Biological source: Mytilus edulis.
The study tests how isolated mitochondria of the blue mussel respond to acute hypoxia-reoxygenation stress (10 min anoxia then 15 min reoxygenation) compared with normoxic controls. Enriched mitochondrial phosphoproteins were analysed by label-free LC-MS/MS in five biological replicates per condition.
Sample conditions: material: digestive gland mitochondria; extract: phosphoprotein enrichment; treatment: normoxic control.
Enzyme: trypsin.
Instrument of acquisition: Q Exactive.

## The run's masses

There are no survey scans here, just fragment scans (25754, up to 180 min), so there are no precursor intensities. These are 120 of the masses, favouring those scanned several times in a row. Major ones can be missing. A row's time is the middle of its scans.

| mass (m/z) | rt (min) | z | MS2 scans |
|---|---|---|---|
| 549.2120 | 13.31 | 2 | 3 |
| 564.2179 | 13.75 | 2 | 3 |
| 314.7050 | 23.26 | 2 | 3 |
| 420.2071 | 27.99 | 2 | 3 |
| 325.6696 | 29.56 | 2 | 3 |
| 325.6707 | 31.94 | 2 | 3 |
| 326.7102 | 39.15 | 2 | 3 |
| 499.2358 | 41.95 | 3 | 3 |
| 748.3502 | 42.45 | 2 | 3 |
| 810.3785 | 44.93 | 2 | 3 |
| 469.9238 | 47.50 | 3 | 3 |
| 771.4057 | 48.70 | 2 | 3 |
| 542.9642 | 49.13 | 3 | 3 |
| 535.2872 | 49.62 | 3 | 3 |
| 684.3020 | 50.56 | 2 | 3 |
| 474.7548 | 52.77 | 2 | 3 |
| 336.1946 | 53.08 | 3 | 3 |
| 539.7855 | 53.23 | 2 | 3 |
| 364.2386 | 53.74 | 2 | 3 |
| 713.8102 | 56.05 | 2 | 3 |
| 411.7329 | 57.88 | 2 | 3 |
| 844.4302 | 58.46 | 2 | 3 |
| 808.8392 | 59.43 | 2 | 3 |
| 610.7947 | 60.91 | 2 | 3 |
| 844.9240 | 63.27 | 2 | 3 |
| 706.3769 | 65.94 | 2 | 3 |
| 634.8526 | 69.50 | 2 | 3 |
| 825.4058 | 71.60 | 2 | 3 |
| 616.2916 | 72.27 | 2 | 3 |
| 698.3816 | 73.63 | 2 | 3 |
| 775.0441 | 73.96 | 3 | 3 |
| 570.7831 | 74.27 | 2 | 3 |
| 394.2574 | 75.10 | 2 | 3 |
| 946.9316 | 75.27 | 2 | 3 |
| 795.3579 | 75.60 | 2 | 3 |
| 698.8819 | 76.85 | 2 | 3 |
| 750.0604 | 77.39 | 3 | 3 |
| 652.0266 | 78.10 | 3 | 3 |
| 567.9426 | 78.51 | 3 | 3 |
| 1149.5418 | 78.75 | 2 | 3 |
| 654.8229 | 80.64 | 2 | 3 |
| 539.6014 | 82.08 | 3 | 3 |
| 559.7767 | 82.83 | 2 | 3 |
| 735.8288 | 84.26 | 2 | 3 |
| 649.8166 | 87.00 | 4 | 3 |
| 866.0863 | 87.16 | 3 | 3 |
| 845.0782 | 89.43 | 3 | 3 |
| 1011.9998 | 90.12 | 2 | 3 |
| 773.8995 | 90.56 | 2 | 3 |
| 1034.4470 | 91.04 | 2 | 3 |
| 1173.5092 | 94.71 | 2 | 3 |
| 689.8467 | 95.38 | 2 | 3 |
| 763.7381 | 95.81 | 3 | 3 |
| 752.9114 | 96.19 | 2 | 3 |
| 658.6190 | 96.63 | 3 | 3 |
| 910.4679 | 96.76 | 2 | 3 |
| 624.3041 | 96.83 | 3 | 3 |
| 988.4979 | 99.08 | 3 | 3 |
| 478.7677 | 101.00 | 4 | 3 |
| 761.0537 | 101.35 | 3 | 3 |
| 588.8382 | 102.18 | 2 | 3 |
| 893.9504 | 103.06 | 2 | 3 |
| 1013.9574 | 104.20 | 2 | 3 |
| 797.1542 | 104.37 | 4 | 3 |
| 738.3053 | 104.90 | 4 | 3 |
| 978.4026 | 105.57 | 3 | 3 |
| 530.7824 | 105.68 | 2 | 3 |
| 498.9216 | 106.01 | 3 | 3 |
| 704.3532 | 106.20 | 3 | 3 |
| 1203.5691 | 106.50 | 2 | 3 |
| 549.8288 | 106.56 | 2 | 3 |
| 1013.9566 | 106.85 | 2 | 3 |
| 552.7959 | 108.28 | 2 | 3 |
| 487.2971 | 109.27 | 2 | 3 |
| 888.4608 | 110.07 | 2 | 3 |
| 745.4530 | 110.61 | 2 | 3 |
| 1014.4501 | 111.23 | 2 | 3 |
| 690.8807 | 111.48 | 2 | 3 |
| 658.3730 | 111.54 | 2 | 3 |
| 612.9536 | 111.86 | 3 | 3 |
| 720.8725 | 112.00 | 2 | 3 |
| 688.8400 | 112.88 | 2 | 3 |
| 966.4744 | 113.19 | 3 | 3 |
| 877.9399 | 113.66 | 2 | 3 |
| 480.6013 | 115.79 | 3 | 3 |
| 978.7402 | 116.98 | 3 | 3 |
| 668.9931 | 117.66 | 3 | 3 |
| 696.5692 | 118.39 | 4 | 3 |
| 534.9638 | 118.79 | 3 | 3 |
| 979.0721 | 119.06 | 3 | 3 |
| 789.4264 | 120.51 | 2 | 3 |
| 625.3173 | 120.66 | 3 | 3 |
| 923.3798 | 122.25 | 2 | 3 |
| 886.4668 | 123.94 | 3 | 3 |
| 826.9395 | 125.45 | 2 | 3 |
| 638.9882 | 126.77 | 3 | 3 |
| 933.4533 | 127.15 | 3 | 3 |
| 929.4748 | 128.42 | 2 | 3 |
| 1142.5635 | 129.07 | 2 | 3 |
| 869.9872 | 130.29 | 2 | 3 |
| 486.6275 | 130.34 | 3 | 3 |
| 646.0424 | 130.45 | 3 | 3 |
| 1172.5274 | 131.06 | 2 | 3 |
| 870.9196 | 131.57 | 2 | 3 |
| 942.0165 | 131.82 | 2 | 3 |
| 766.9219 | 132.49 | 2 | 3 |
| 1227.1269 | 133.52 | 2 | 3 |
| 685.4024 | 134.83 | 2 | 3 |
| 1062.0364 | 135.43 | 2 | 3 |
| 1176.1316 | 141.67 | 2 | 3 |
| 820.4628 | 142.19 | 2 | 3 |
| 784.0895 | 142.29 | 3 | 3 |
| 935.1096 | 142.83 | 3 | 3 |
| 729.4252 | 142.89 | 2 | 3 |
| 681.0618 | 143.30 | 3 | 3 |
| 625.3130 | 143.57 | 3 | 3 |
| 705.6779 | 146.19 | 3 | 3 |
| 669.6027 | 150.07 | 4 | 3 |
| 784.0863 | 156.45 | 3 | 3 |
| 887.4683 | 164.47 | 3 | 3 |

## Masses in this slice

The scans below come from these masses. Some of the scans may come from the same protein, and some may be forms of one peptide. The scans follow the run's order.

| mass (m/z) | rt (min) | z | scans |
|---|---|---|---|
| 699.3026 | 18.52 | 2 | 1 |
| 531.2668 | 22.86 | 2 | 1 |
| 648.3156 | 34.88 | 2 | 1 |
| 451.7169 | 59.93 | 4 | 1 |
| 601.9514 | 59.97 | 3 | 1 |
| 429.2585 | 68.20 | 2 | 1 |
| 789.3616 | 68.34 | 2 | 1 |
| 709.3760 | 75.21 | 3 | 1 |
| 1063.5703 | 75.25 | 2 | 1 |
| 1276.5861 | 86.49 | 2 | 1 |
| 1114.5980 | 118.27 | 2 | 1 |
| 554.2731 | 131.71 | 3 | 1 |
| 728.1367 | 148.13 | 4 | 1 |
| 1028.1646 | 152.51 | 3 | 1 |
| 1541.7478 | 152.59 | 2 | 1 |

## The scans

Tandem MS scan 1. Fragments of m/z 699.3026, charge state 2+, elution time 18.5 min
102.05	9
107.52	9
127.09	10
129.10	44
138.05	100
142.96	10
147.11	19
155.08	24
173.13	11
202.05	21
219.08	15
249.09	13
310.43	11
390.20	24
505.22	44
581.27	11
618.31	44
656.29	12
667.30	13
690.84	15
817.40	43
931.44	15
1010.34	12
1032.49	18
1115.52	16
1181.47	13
Peaks accounted for: 147.11: y_1 +K; 390.20: y_3 +NE; 505.22: y_4 +D; 618.31: y_5 +L; 817.40: y_7 +AQ; 931.44: y_8 +N; 1032.49: y_9 +T; 219.08: b_2 +AM[+15.9949]; 129.10: y_1-H2O; 581.27: y_10-H2O^2+; 155.08: b_2-CH4SO; 667.30: prec-CH4SO^2+; 249.09: internal M[+15.9949]T; 102.05: imm(E)
Proposed sequence: AM[+15.9949]M[+15.9949]TNAQLDNEK [very high]
From: Leucine-rich repeat flightless-interacting protein 2 (MEDL_53540, A0A8S3U5X9)

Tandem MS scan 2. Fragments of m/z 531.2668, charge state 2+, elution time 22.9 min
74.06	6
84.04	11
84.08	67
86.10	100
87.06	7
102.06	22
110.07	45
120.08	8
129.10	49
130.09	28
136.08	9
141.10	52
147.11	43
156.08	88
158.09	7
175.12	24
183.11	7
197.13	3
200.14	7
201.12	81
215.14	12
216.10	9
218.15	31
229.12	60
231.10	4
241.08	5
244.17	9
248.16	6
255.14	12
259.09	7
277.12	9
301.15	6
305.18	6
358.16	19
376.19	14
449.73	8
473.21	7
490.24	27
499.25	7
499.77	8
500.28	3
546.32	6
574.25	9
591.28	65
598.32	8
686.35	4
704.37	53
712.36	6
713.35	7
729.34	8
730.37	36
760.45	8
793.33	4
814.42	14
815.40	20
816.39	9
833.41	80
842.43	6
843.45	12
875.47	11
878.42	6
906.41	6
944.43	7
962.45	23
Peaks accounted for: 175.12: y_1 +R; 376.19: y_3 +SN; 490.24: y_4 +N; 591.28: y_5 +T; 704.37: y_6 +L; 833.41: y_7 +E; 962.45: y_8 +E; 229.12: b_2 +VE; 358.16: b_3 +E; 158.09: y_1-NH3; 473.21: y_4-NH3; 574.25: y_5-NH3; 686.35: y_6-H2O; 815.40: y_7-H2O; 816.39: y_7-NH3; 201.12: a_2; 197.13: internal LT-H2O; 215.14: internal LT; 216.10: internal TN; 231.10: internal EE-CO; 241.08: internal EE-H2O; 259.09: internal EE; 74.06: imm(T); 84.04: imm(E-H2O); 86.10: imm(L/I); 87.06: imm(N); 102.06: imm(E)
Proposed sequence: VEELTNSNR [very high]
From: Leucine-rich repeat flightless-interacting protein 2 (MEDL_53540, A0A8S3U5X9)

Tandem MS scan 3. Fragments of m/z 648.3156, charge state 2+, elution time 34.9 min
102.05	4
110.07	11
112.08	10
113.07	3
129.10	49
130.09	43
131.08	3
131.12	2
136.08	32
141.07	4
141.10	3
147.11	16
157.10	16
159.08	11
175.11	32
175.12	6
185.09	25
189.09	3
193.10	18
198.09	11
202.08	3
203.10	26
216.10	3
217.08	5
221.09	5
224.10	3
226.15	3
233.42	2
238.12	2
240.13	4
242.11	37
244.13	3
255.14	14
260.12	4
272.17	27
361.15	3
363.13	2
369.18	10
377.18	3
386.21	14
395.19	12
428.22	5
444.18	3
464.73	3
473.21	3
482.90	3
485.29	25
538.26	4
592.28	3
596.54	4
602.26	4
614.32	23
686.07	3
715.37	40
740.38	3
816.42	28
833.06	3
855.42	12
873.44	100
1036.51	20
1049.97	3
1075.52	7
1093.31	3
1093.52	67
Peaks accounted for: 175.12: y_1 +R; 272.17: y_2 +P; 386.21: y_3 +N; 485.29: y_4 +V; 614.32: y_5 +E; 715.37: y_6 +T; 816.42: y_7 +T; 873.44: y_8 +G; 1036.51: y_9 +Y; 1093.52: y_10 +G; 203.10: b_2 +TT; 260.12: b_3 +G; 255.14: y_2-NH3; 369.18: y_3-NH3; 855.42: y_8-H2O; 428.22: y_8-H2O^2+; 1075.52: y_10-H2O; 538.26: y_10-H2O^2+; 185.09: b_2-H2O; 242.11: b_3-H2O; 175.11: a_2; 131.08: internal TG-CO; 141.07: internal TG-H2O; 159.08: internal TG; 193.10: internal GY-CO; 221.09: internal GY; 102.05: imm(E); 136.08: imm(Y)
Proposed sequence: TTGYGTTEVNPR [very high]
From: SLC15A3_4 (MEDL_60575, A0A8S3URV3)

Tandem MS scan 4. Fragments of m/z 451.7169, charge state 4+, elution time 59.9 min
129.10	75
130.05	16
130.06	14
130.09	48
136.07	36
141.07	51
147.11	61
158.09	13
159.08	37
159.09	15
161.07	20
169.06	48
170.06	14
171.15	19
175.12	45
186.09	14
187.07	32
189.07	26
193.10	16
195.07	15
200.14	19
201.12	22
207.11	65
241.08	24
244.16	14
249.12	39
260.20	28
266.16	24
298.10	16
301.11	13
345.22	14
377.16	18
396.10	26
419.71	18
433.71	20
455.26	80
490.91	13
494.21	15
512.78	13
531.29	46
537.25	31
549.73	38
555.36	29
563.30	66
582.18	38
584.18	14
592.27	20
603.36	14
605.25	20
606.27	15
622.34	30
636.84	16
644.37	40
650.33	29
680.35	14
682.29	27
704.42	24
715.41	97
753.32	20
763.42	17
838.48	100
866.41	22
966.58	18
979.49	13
Peaks accounted for: 147.11: y_1 +K; 260.20: y_2 +L; 244.16: y_4^2+ +NI; 455.26: y_7^2+ +HRE; 512.78: y_8^2+ +D; 563.30: y_9^2+ +T; 636.84: y_10^2+ +F; 680.35: y_11^2+ +S; 187.07: b_2 +EG; 129.10: y_1-H2O; 130.09: y_1-NH3; 169.06: b_2-H2O; 298.10: b_3-H2O; 159.08: a_2; 537.25: internal HREN
Proposed sequence: EGEESFTDHRENILK [very high]
From: TLN (MEDL_3170, A0A8S3PVA1)

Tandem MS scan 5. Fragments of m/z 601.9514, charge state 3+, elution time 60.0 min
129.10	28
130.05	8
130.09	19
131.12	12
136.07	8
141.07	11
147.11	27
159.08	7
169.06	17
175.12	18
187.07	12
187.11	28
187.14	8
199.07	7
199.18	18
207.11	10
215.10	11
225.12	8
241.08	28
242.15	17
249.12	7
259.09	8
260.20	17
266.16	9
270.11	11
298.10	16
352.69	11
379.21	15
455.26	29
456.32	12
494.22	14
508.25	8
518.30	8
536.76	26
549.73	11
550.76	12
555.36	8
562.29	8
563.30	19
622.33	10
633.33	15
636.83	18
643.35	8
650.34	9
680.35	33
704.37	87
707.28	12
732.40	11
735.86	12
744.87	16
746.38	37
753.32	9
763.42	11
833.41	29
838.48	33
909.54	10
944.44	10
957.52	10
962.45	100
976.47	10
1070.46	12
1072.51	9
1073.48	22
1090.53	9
The same neutral mass as scan 4, in a different charge state and at about the same time. Shared peaks include that scan's b_2, y_1, y_2, y_7^2+, y_9^2+, y_10^2+ and y_11^2+.
Peaks accounted for: 147.11: y_1 +K; 260.20: y_2 +L; 187.14: y_3^2+ +I; 455.26: y_7^2+; 563.30: y_9^2+ +TD; 636.83: y_10^2+ +F; 680.35: y_11^2+ +S; 744.87: y_12^2+ +E; 187.07: b_2 +EG; 129.10: y_1-H2O; 130.09: y_1-NH3; 735.86: y_12-H2O^2+; 169.06: b_2-H2O; 298.10: b_3-H2O; 707.28: b_12-H2O^2+; 159.08: a_2
Proposed sequence: EGEESFTDHRENILK [very high]
From: TLN (MEDL_3170, A0A8S3PVA1)

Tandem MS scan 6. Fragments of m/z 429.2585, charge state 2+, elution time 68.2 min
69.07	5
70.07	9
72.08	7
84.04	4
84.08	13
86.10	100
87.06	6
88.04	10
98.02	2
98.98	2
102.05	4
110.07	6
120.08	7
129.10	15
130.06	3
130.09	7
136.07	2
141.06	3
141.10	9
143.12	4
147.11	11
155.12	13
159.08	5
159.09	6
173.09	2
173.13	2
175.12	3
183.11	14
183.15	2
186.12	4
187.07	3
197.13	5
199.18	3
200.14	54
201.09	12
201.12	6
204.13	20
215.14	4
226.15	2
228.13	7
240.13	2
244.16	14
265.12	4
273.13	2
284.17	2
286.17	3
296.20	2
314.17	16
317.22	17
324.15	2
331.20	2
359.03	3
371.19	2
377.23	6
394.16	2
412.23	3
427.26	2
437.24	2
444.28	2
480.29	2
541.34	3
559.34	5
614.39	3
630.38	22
Peaks accounted for: 147.11: y_1 +K; 204.13: y_2 +G; 317.22: y_3 +I; 559.34: y_5 +EI; 630.38: y_6 +A; 228.13: b_2 +NI; 129.10: y_1-H2O; 130.09: y_1-NH3; 186.12: y_2-H2O; 541.34: y_5-H2O; 87.06: a_1; 200.14: a_2; 173.09: internal AE-CO; 201.09: internal AE; 314.17: internal IAE; 84.04: imm(E-H2O); 84.08: imm(K-NH3); 86.10: imm(L/I); 102.05: imm(E)
Proposed sequence: NIAEIIGK [very high]
From: V-type proton ATPase subunit C (MEDL_39104, A0A8S3T543)

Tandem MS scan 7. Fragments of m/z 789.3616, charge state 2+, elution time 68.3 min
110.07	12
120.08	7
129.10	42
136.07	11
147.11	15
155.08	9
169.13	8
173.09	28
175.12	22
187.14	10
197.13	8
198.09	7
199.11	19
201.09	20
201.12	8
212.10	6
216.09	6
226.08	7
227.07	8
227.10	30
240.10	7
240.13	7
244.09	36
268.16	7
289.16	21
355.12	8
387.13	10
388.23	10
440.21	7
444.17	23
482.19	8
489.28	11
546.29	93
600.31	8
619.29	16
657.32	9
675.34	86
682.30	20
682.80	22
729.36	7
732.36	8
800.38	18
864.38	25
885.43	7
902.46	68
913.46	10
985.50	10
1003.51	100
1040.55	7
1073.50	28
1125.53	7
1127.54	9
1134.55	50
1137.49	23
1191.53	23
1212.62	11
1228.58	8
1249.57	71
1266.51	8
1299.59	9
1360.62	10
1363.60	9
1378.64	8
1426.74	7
Peaks accounted for: 175.12: y_1 +R; 289.16: y_2 +N; 388.23: y_3 +V; 489.28: y_4 +T; 546.29: y_5 +G; 675.34: y_6 +E; 902.46: y_8 +NL; 1003.51: y_9 +T; 1134.55: y_10 +M; 1249.57: y_11 +D; 201.09: b_2 +AE; 444.17: b_4 +QD; 657.32: y_6-H2O; 885.43: y_8-NH3; 985.50: y_9-H2O; 1360.62: y_12-NH3; 173.09: a_2; 198.09: internal TN-H2O; 201.12: internal TV; 216.09: internal TN; 244.09: internal QD
Proposed sequence: AEQDMTNLEGTVNR [very high]
From: Leucine-rich repeat flightless-interacting protein 2 (MEDL_53540, A0A8S3U5X9)

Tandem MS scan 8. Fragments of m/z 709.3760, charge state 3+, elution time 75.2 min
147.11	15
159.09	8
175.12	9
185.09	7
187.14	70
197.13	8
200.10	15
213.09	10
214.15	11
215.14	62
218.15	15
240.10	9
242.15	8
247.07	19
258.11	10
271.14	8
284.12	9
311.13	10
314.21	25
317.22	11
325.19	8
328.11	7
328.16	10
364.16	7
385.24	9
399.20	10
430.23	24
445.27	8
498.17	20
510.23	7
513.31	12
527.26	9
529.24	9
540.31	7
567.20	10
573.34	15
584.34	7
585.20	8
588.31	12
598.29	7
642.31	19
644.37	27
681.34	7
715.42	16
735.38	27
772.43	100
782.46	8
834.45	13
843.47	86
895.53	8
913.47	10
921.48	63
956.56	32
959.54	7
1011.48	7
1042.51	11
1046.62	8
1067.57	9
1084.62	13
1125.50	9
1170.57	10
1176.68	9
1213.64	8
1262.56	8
Peaks accounted for: 147.11: y_1 +K; 317.22: y_3 +AV; 445.27: y_4 +Q; 573.34: y_5 +Q; 644.37: y_6 +A; 715.42: y_7 +A; 772.43: y_8 +G; 843.47: y_9 +A; 956.56: y_10 +L; 1084.62: y_11 +Q; 1213.64: y_12 +E; 215.14: b_2 +TL; 314.21: b_3 +V; 385.24: b_4 +A; 513.31: b_6 +GA; 584.34: b_7 +A; 913.47: b_10 +SNQ; 1042.51: b_11 +E; 1170.57: b_12 +Q; 1067.57: y_11-NH3; 197.13: b_2-H2O; 187.14: a_2; 200.10: internal AQ; 214.15: internal QL-CO; 240.10: internal QE-H2O; 242.15: internal QL; 258.11: internal QE; 271.14: internal AAQ; 328.16: internal AQQ; 399.20: internal AAQQ
Proposed sequence: TLVAGAASNQEQLAGAAQQAVK [very high]
From: TLN (MEDL_3170, A0A8S3PVA1)

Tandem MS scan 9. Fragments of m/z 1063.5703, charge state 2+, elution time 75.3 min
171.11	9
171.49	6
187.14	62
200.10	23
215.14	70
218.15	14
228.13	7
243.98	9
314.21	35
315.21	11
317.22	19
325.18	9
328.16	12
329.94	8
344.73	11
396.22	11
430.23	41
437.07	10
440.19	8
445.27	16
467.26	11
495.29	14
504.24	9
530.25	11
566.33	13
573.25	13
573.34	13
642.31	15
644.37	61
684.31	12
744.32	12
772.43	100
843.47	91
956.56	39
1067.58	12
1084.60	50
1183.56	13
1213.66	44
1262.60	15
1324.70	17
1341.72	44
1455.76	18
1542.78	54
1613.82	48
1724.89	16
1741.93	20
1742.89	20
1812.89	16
Same neutral mass as scan 8, in a different charge state and at about the same time. Recurring here: scan 8's y_4, y_5, y_6, y_8, y_9, y_10, y_11 and y_12.
Peaks accounted for: 317.22: y_3 +AVK; 445.27: y_4 +Q; 573.34: y_5 +Q; 644.37: y_6 +A; 772.43: y_8 +GA; 843.47: y_9 +A; 956.56: y_10 +L; 1084.60: y_11 +Q; 1213.66: y_12 +E; 1341.72: y_13 +Q; 1455.76: y_14 +N; 1542.78: y_15 +S; 1613.82: y_16 +A; 1812.89: y_19 +AGA; 215.14: b_2 +TL; 314.21: b_3 +V; 1067.58: y_11-NH3; 1324.70: y_13-NH3; 495.29: b_6-H2O; 566.33: b_7-H2O; 187.14: a_2; 171.11: internal VA; 200.10: internal AQ; 228.13: internal VAG; 328.16: internal AQQ
Proposed sequence: TLVAGAASNQEQLAGAAQQAVK [high]
From: TLN (MEDL_3170, A0A8S3PVA1)

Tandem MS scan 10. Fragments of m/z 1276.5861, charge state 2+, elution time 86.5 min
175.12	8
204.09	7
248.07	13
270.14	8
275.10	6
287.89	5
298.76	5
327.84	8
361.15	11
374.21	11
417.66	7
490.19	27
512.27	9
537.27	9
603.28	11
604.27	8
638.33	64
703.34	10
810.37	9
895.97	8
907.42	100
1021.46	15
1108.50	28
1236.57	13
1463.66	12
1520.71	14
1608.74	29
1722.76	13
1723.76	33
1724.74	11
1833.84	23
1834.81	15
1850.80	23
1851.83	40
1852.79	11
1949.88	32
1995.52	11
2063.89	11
Peaks accounted for: 175.12: y_1 +R; 374.21: y_3 +AQ; 537.27: y_4 +Y; 638.33: y_5 +T; 810.37: y_7 +GD; 907.42: y_8 +P; 1021.46: y_9 +N; 1108.50: y_10 +S; 1236.57: y_11 +Q; 1463.66: y_13 +NL; 1520.71: y_14 +G; 1722.76: y_16 +DS; 1850.80: y_17 +Q; 1949.88: y_18 +V; 248.07: b_2 +SC[+57.0215]; 361.15: b_3 +I; 490.19: b_4 +E; 603.28: b_5 +L
Proposed sequence: SC[+57.0215]IELVQDSGNLQSNPGDTYAQR [very high]
From: TLN (MEDL_3170, A0A8S3PVA1)

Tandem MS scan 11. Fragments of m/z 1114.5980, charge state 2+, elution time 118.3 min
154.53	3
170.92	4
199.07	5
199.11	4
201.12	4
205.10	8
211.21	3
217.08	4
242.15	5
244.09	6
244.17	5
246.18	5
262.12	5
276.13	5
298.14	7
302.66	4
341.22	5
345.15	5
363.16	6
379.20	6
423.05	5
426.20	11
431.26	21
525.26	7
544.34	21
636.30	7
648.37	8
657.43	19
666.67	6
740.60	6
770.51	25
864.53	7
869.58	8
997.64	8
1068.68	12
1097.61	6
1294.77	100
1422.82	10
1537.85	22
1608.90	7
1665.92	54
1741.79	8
Peaks accounted for: 246.18: y_2 +VK; 431.26: y_4 +NA; 544.34: y_5 +I; 657.43: y_6 +L; 770.51: y_7 +L; 869.58: y_8 +V; 997.64: y_9 +Q; 1068.68: y_10 +A; 1294.77: y_12 +PE; 1422.82: y_13 +Q; 1537.85: y_14 +D; 1608.90: y_15 +A; 1665.92: y_16 +G; 205.10: b_2 +FG; 276.13: b_3 +A; 363.16: b_4 +S; 345.15: b_4-H2O; 201.12: internal SL; 242.15: internal LGA; 244.09: internal DQ; 298.14: internal PEA; 341.22: internal QVL; 426.20: internal QPEA; 525.26: internal PEAQV
Proposed sequence: FGASSLGADQPEAQVLLINAVK [very high]
From: TLN (MEDL_3170, A0A8S3PVA1)

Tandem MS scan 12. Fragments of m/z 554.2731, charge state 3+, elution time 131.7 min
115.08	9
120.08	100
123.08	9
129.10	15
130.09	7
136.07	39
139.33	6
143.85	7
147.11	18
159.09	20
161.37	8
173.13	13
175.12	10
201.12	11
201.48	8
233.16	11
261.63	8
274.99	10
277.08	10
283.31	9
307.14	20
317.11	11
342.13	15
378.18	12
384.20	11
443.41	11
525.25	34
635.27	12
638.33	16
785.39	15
Peaks accounted for: 147.11: y_1 +K; 307.14: y_2 +C[+57.0215]; 378.18: y_3 +A; 525.25: y_4 +F; 638.33: y_5 +L; 785.39: y_6 +F; 201.12: b_2 +TV; 635.27: b_6; 129.10: y_1-H2O; 130.09: y_1-NH3; 173.13: a_2; 277.08: internal M[+15.9949]E; 120.08: imm(F)
Proposed sequence: TVM[+15.9949]ESALQFLFAC[+57.0215]K [very high]
From: TLN (MEDL_3170, A0A8S3PVA1)

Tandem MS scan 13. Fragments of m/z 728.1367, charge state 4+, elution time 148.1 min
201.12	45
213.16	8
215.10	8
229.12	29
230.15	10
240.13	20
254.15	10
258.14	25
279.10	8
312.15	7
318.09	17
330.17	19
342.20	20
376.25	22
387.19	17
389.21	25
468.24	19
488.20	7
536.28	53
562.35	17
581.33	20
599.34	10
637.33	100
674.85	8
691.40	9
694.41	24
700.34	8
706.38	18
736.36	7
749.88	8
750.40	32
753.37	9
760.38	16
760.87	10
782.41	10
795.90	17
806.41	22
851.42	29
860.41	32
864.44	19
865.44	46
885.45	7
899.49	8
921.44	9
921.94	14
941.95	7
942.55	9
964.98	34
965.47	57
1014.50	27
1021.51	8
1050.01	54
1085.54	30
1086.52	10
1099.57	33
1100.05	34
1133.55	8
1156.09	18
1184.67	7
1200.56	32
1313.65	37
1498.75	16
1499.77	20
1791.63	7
Peaks accounted for: 376.25: y_3 +TKK; 562.35: y_5 +SV; 691.40: y_6 +E; 851.42: y_7 +C[+57.0215]; 1014.50: y_8 +Y; 1085.54: y_9 +A; 1200.56: y_10 +D; 1313.65: y_11 +L; 1498.75: y_13 +GK; 749.88: y_13^2+; 806.41: y_14^2+ +L; 921.44: y_16^2+ +DD; 964.98: y_17^2+ +S; 1021.51: y_18^2+ +L; 1050.01: y_19^2+ +G; 700.34: y_19^3+; 1099.57: y_20^2+ +V; 1156.09: y_21^2+ +L; 258.14: b_3 +VGT; 599.34: b_6 +LDI; 240.13: b_3-H2O; 468.24: b_5-H2O; 581.33: b_6-H2O; 694.41: b_7-H2O; 230.15: a_3; 201.12: internal LS; 213.16: internal LV; 229.12: internal LD; 312.15: internal TLD-H2O; 318.09: internal SDD; 330.17: internal TLD; 342.20: internal LDI; 387.19: internal GTLD; 921.94: y_16^2+ iso1; 965.47: y_17^2+ iso1
Proposed sequence: VGTLDILVGLSDDLGKLDAYC[+57.0215]ESVTKK [very high]
From: V-type proton ATPase subunit C (MEDL_39104, A0A8S3T543)

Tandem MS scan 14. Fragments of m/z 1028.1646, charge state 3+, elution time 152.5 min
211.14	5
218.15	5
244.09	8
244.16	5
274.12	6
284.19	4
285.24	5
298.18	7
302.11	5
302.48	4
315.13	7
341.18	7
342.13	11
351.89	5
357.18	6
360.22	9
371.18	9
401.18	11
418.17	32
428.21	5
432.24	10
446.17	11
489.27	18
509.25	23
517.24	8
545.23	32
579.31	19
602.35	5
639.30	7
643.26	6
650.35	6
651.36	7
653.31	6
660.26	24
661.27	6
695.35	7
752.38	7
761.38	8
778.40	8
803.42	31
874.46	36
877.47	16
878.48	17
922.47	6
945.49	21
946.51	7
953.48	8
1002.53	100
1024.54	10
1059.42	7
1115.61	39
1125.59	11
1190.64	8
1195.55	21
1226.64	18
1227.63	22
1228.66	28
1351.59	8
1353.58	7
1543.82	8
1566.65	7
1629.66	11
Peaks accounted for: 218.15: y_2 +AK; 360.22: y_4 +AA; 489.27: y_5 +E; 602.35: y_6 +I; 803.42: y_8 +NS; 874.46: y_9 +A; 945.49: y_10 +A; 1002.53: y_11 +G; 1115.61: y_12 +L; 446.17: b_4; 545.23: b_5 +V; 660.26: b_6 +D; 418.17: a_4; 517.24: a_5; 244.09: internal EN; 274.12: internal DW-CO; 284.19: internal VIA; 298.18: internal PTV; 302.11: internal DW; 342.13: internal DPE; 357.18: internal NEL; 401.18: internal DWV; 428.21: internal IAEN; 639.30: internal PEDPTV
Proposed sequence: GSDWVDPEDPTVIAENELLGAANSIEAAAK [high]
From: TLN (MEDL_3170, A0A8S3PVA1)

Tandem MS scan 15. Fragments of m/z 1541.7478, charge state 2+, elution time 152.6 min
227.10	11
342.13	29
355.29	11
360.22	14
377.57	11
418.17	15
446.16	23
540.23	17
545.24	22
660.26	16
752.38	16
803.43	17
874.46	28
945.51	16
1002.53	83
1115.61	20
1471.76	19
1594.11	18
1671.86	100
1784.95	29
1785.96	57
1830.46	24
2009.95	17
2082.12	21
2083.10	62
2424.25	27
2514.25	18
Same neutral mass as scan 14, at another charge and at about the same time. Shared peaks include scan 14's b_5, b_6, y_4, y_8, y_9, y_10, y_11 and y_12.
Peaks accounted for: 360.22: y_4; 803.43: y_8; 874.46: y_9 +A; 945.51: y_10 +A; 1002.53: y_11 +G; 1115.61: y_12 +L; 1471.76: y_15 +NEL; 1671.86: y_17 +AE; 1784.95: y_18 +I; 2082.12: y_21 +PTV; 446.16: b_4; 545.24: b_5 +V; 660.26: b_6 +D; 418.17: a_4; 227.10: internal PE; 342.13: internal DPE; 540.23: internal PEDPT; 1785.96: y_18 iso1
Proposed sequence: GSDWVDPEDPTVIAENELLGAANSIEAAAK [high]
From: TLN (MEDL_3170, A0A8S3PVA1)

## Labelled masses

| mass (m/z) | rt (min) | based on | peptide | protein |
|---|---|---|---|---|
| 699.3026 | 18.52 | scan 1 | AM[+15.9949]M[+15.9949]TNAQLDNEK | Leucine-rich repeat flightless-interacting protein 2 (A0A8S3U5X9) |
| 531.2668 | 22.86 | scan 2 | VEELTNSNR | Leucine-rich repeat flightless-interacting protein 2 (A0A8S3U5X9) |
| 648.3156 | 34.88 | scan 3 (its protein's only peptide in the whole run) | TTGYGTTEVNPR | SLC15A3_4 (A0A8S3URV3) (rests on one peptide) |
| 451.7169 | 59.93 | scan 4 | EGEESFTDHRENILK | TLN (A0A8S3PVA1) |
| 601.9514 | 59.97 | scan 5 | EGEESFTDHRENILK | TLN (A0A8S3PVA1) |
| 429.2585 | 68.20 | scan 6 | NIAEIIGK | V-type proton ATPase subunit C (A0A8S3T543) |
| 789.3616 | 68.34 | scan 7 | AEQDMTNLEGTVNR | Leucine-rich repeat flightless-interacting protein 2 (A0A8S3U5X9) |
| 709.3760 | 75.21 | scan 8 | TLVAGAASNQEQLAGAAQQAVK | TLN (A0A8S3PVA1) |
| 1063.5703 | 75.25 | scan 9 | TLVAGAASNQEQLAGAAQQAVK | TLN (A0A8S3PVA1) |
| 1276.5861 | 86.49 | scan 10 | SC[+57.0215]IELVQDSGNLQSNPGDTYAQR | TLN (A0A8S3PVA1) |
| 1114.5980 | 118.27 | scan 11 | FGASSLGADQPEAQVLLINAVK | TLN (A0A8S3PVA1) |
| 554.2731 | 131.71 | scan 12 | TVM[+15.9949]ESALQFLFAC[+57.0215]K | TLN (A0A8S3PVA1) |
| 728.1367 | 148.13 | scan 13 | VGTLDILVGLSDDLGKLDAYC[+57.0215]ESVTKK | V-type proton ATPase subunit C (A0A8S3T543) |
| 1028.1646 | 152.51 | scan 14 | GSDWVDPEDPTVIAENELLGAANSIEAAAK | TLN (A0A8S3PVA1) |
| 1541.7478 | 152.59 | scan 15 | GSDWVDPEDPTVIAENELLGAANSIEAAAK | TLN (A0A8S3PVA1) |

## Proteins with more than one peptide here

- Scans 1, 2 and 7: 3 peptides of Leucine-rich repeat flightless-interacting protein 2 (MEDL_53540, A0A8S3U5X9). These scans cover residues 117-128, 311-324 and 364-372 of its 391 residues.
- Scans 4, 5, 8, 9, 10, 11, 12, 14 and 15: 6 peptides of TLN (MEDL_3170, A0A8S3PVA1). These scans cover residues 152-165, 310-332, 391-405, 416-437, 448-469 and 692-721 of its 944 residues.
- Scans 6 and 13: 2 peptides of V-type proton ATPase subunit C (MEDL_39104, A0A8S3T543). These scans cover residues 15-41 and 90-97 of its 352 residues.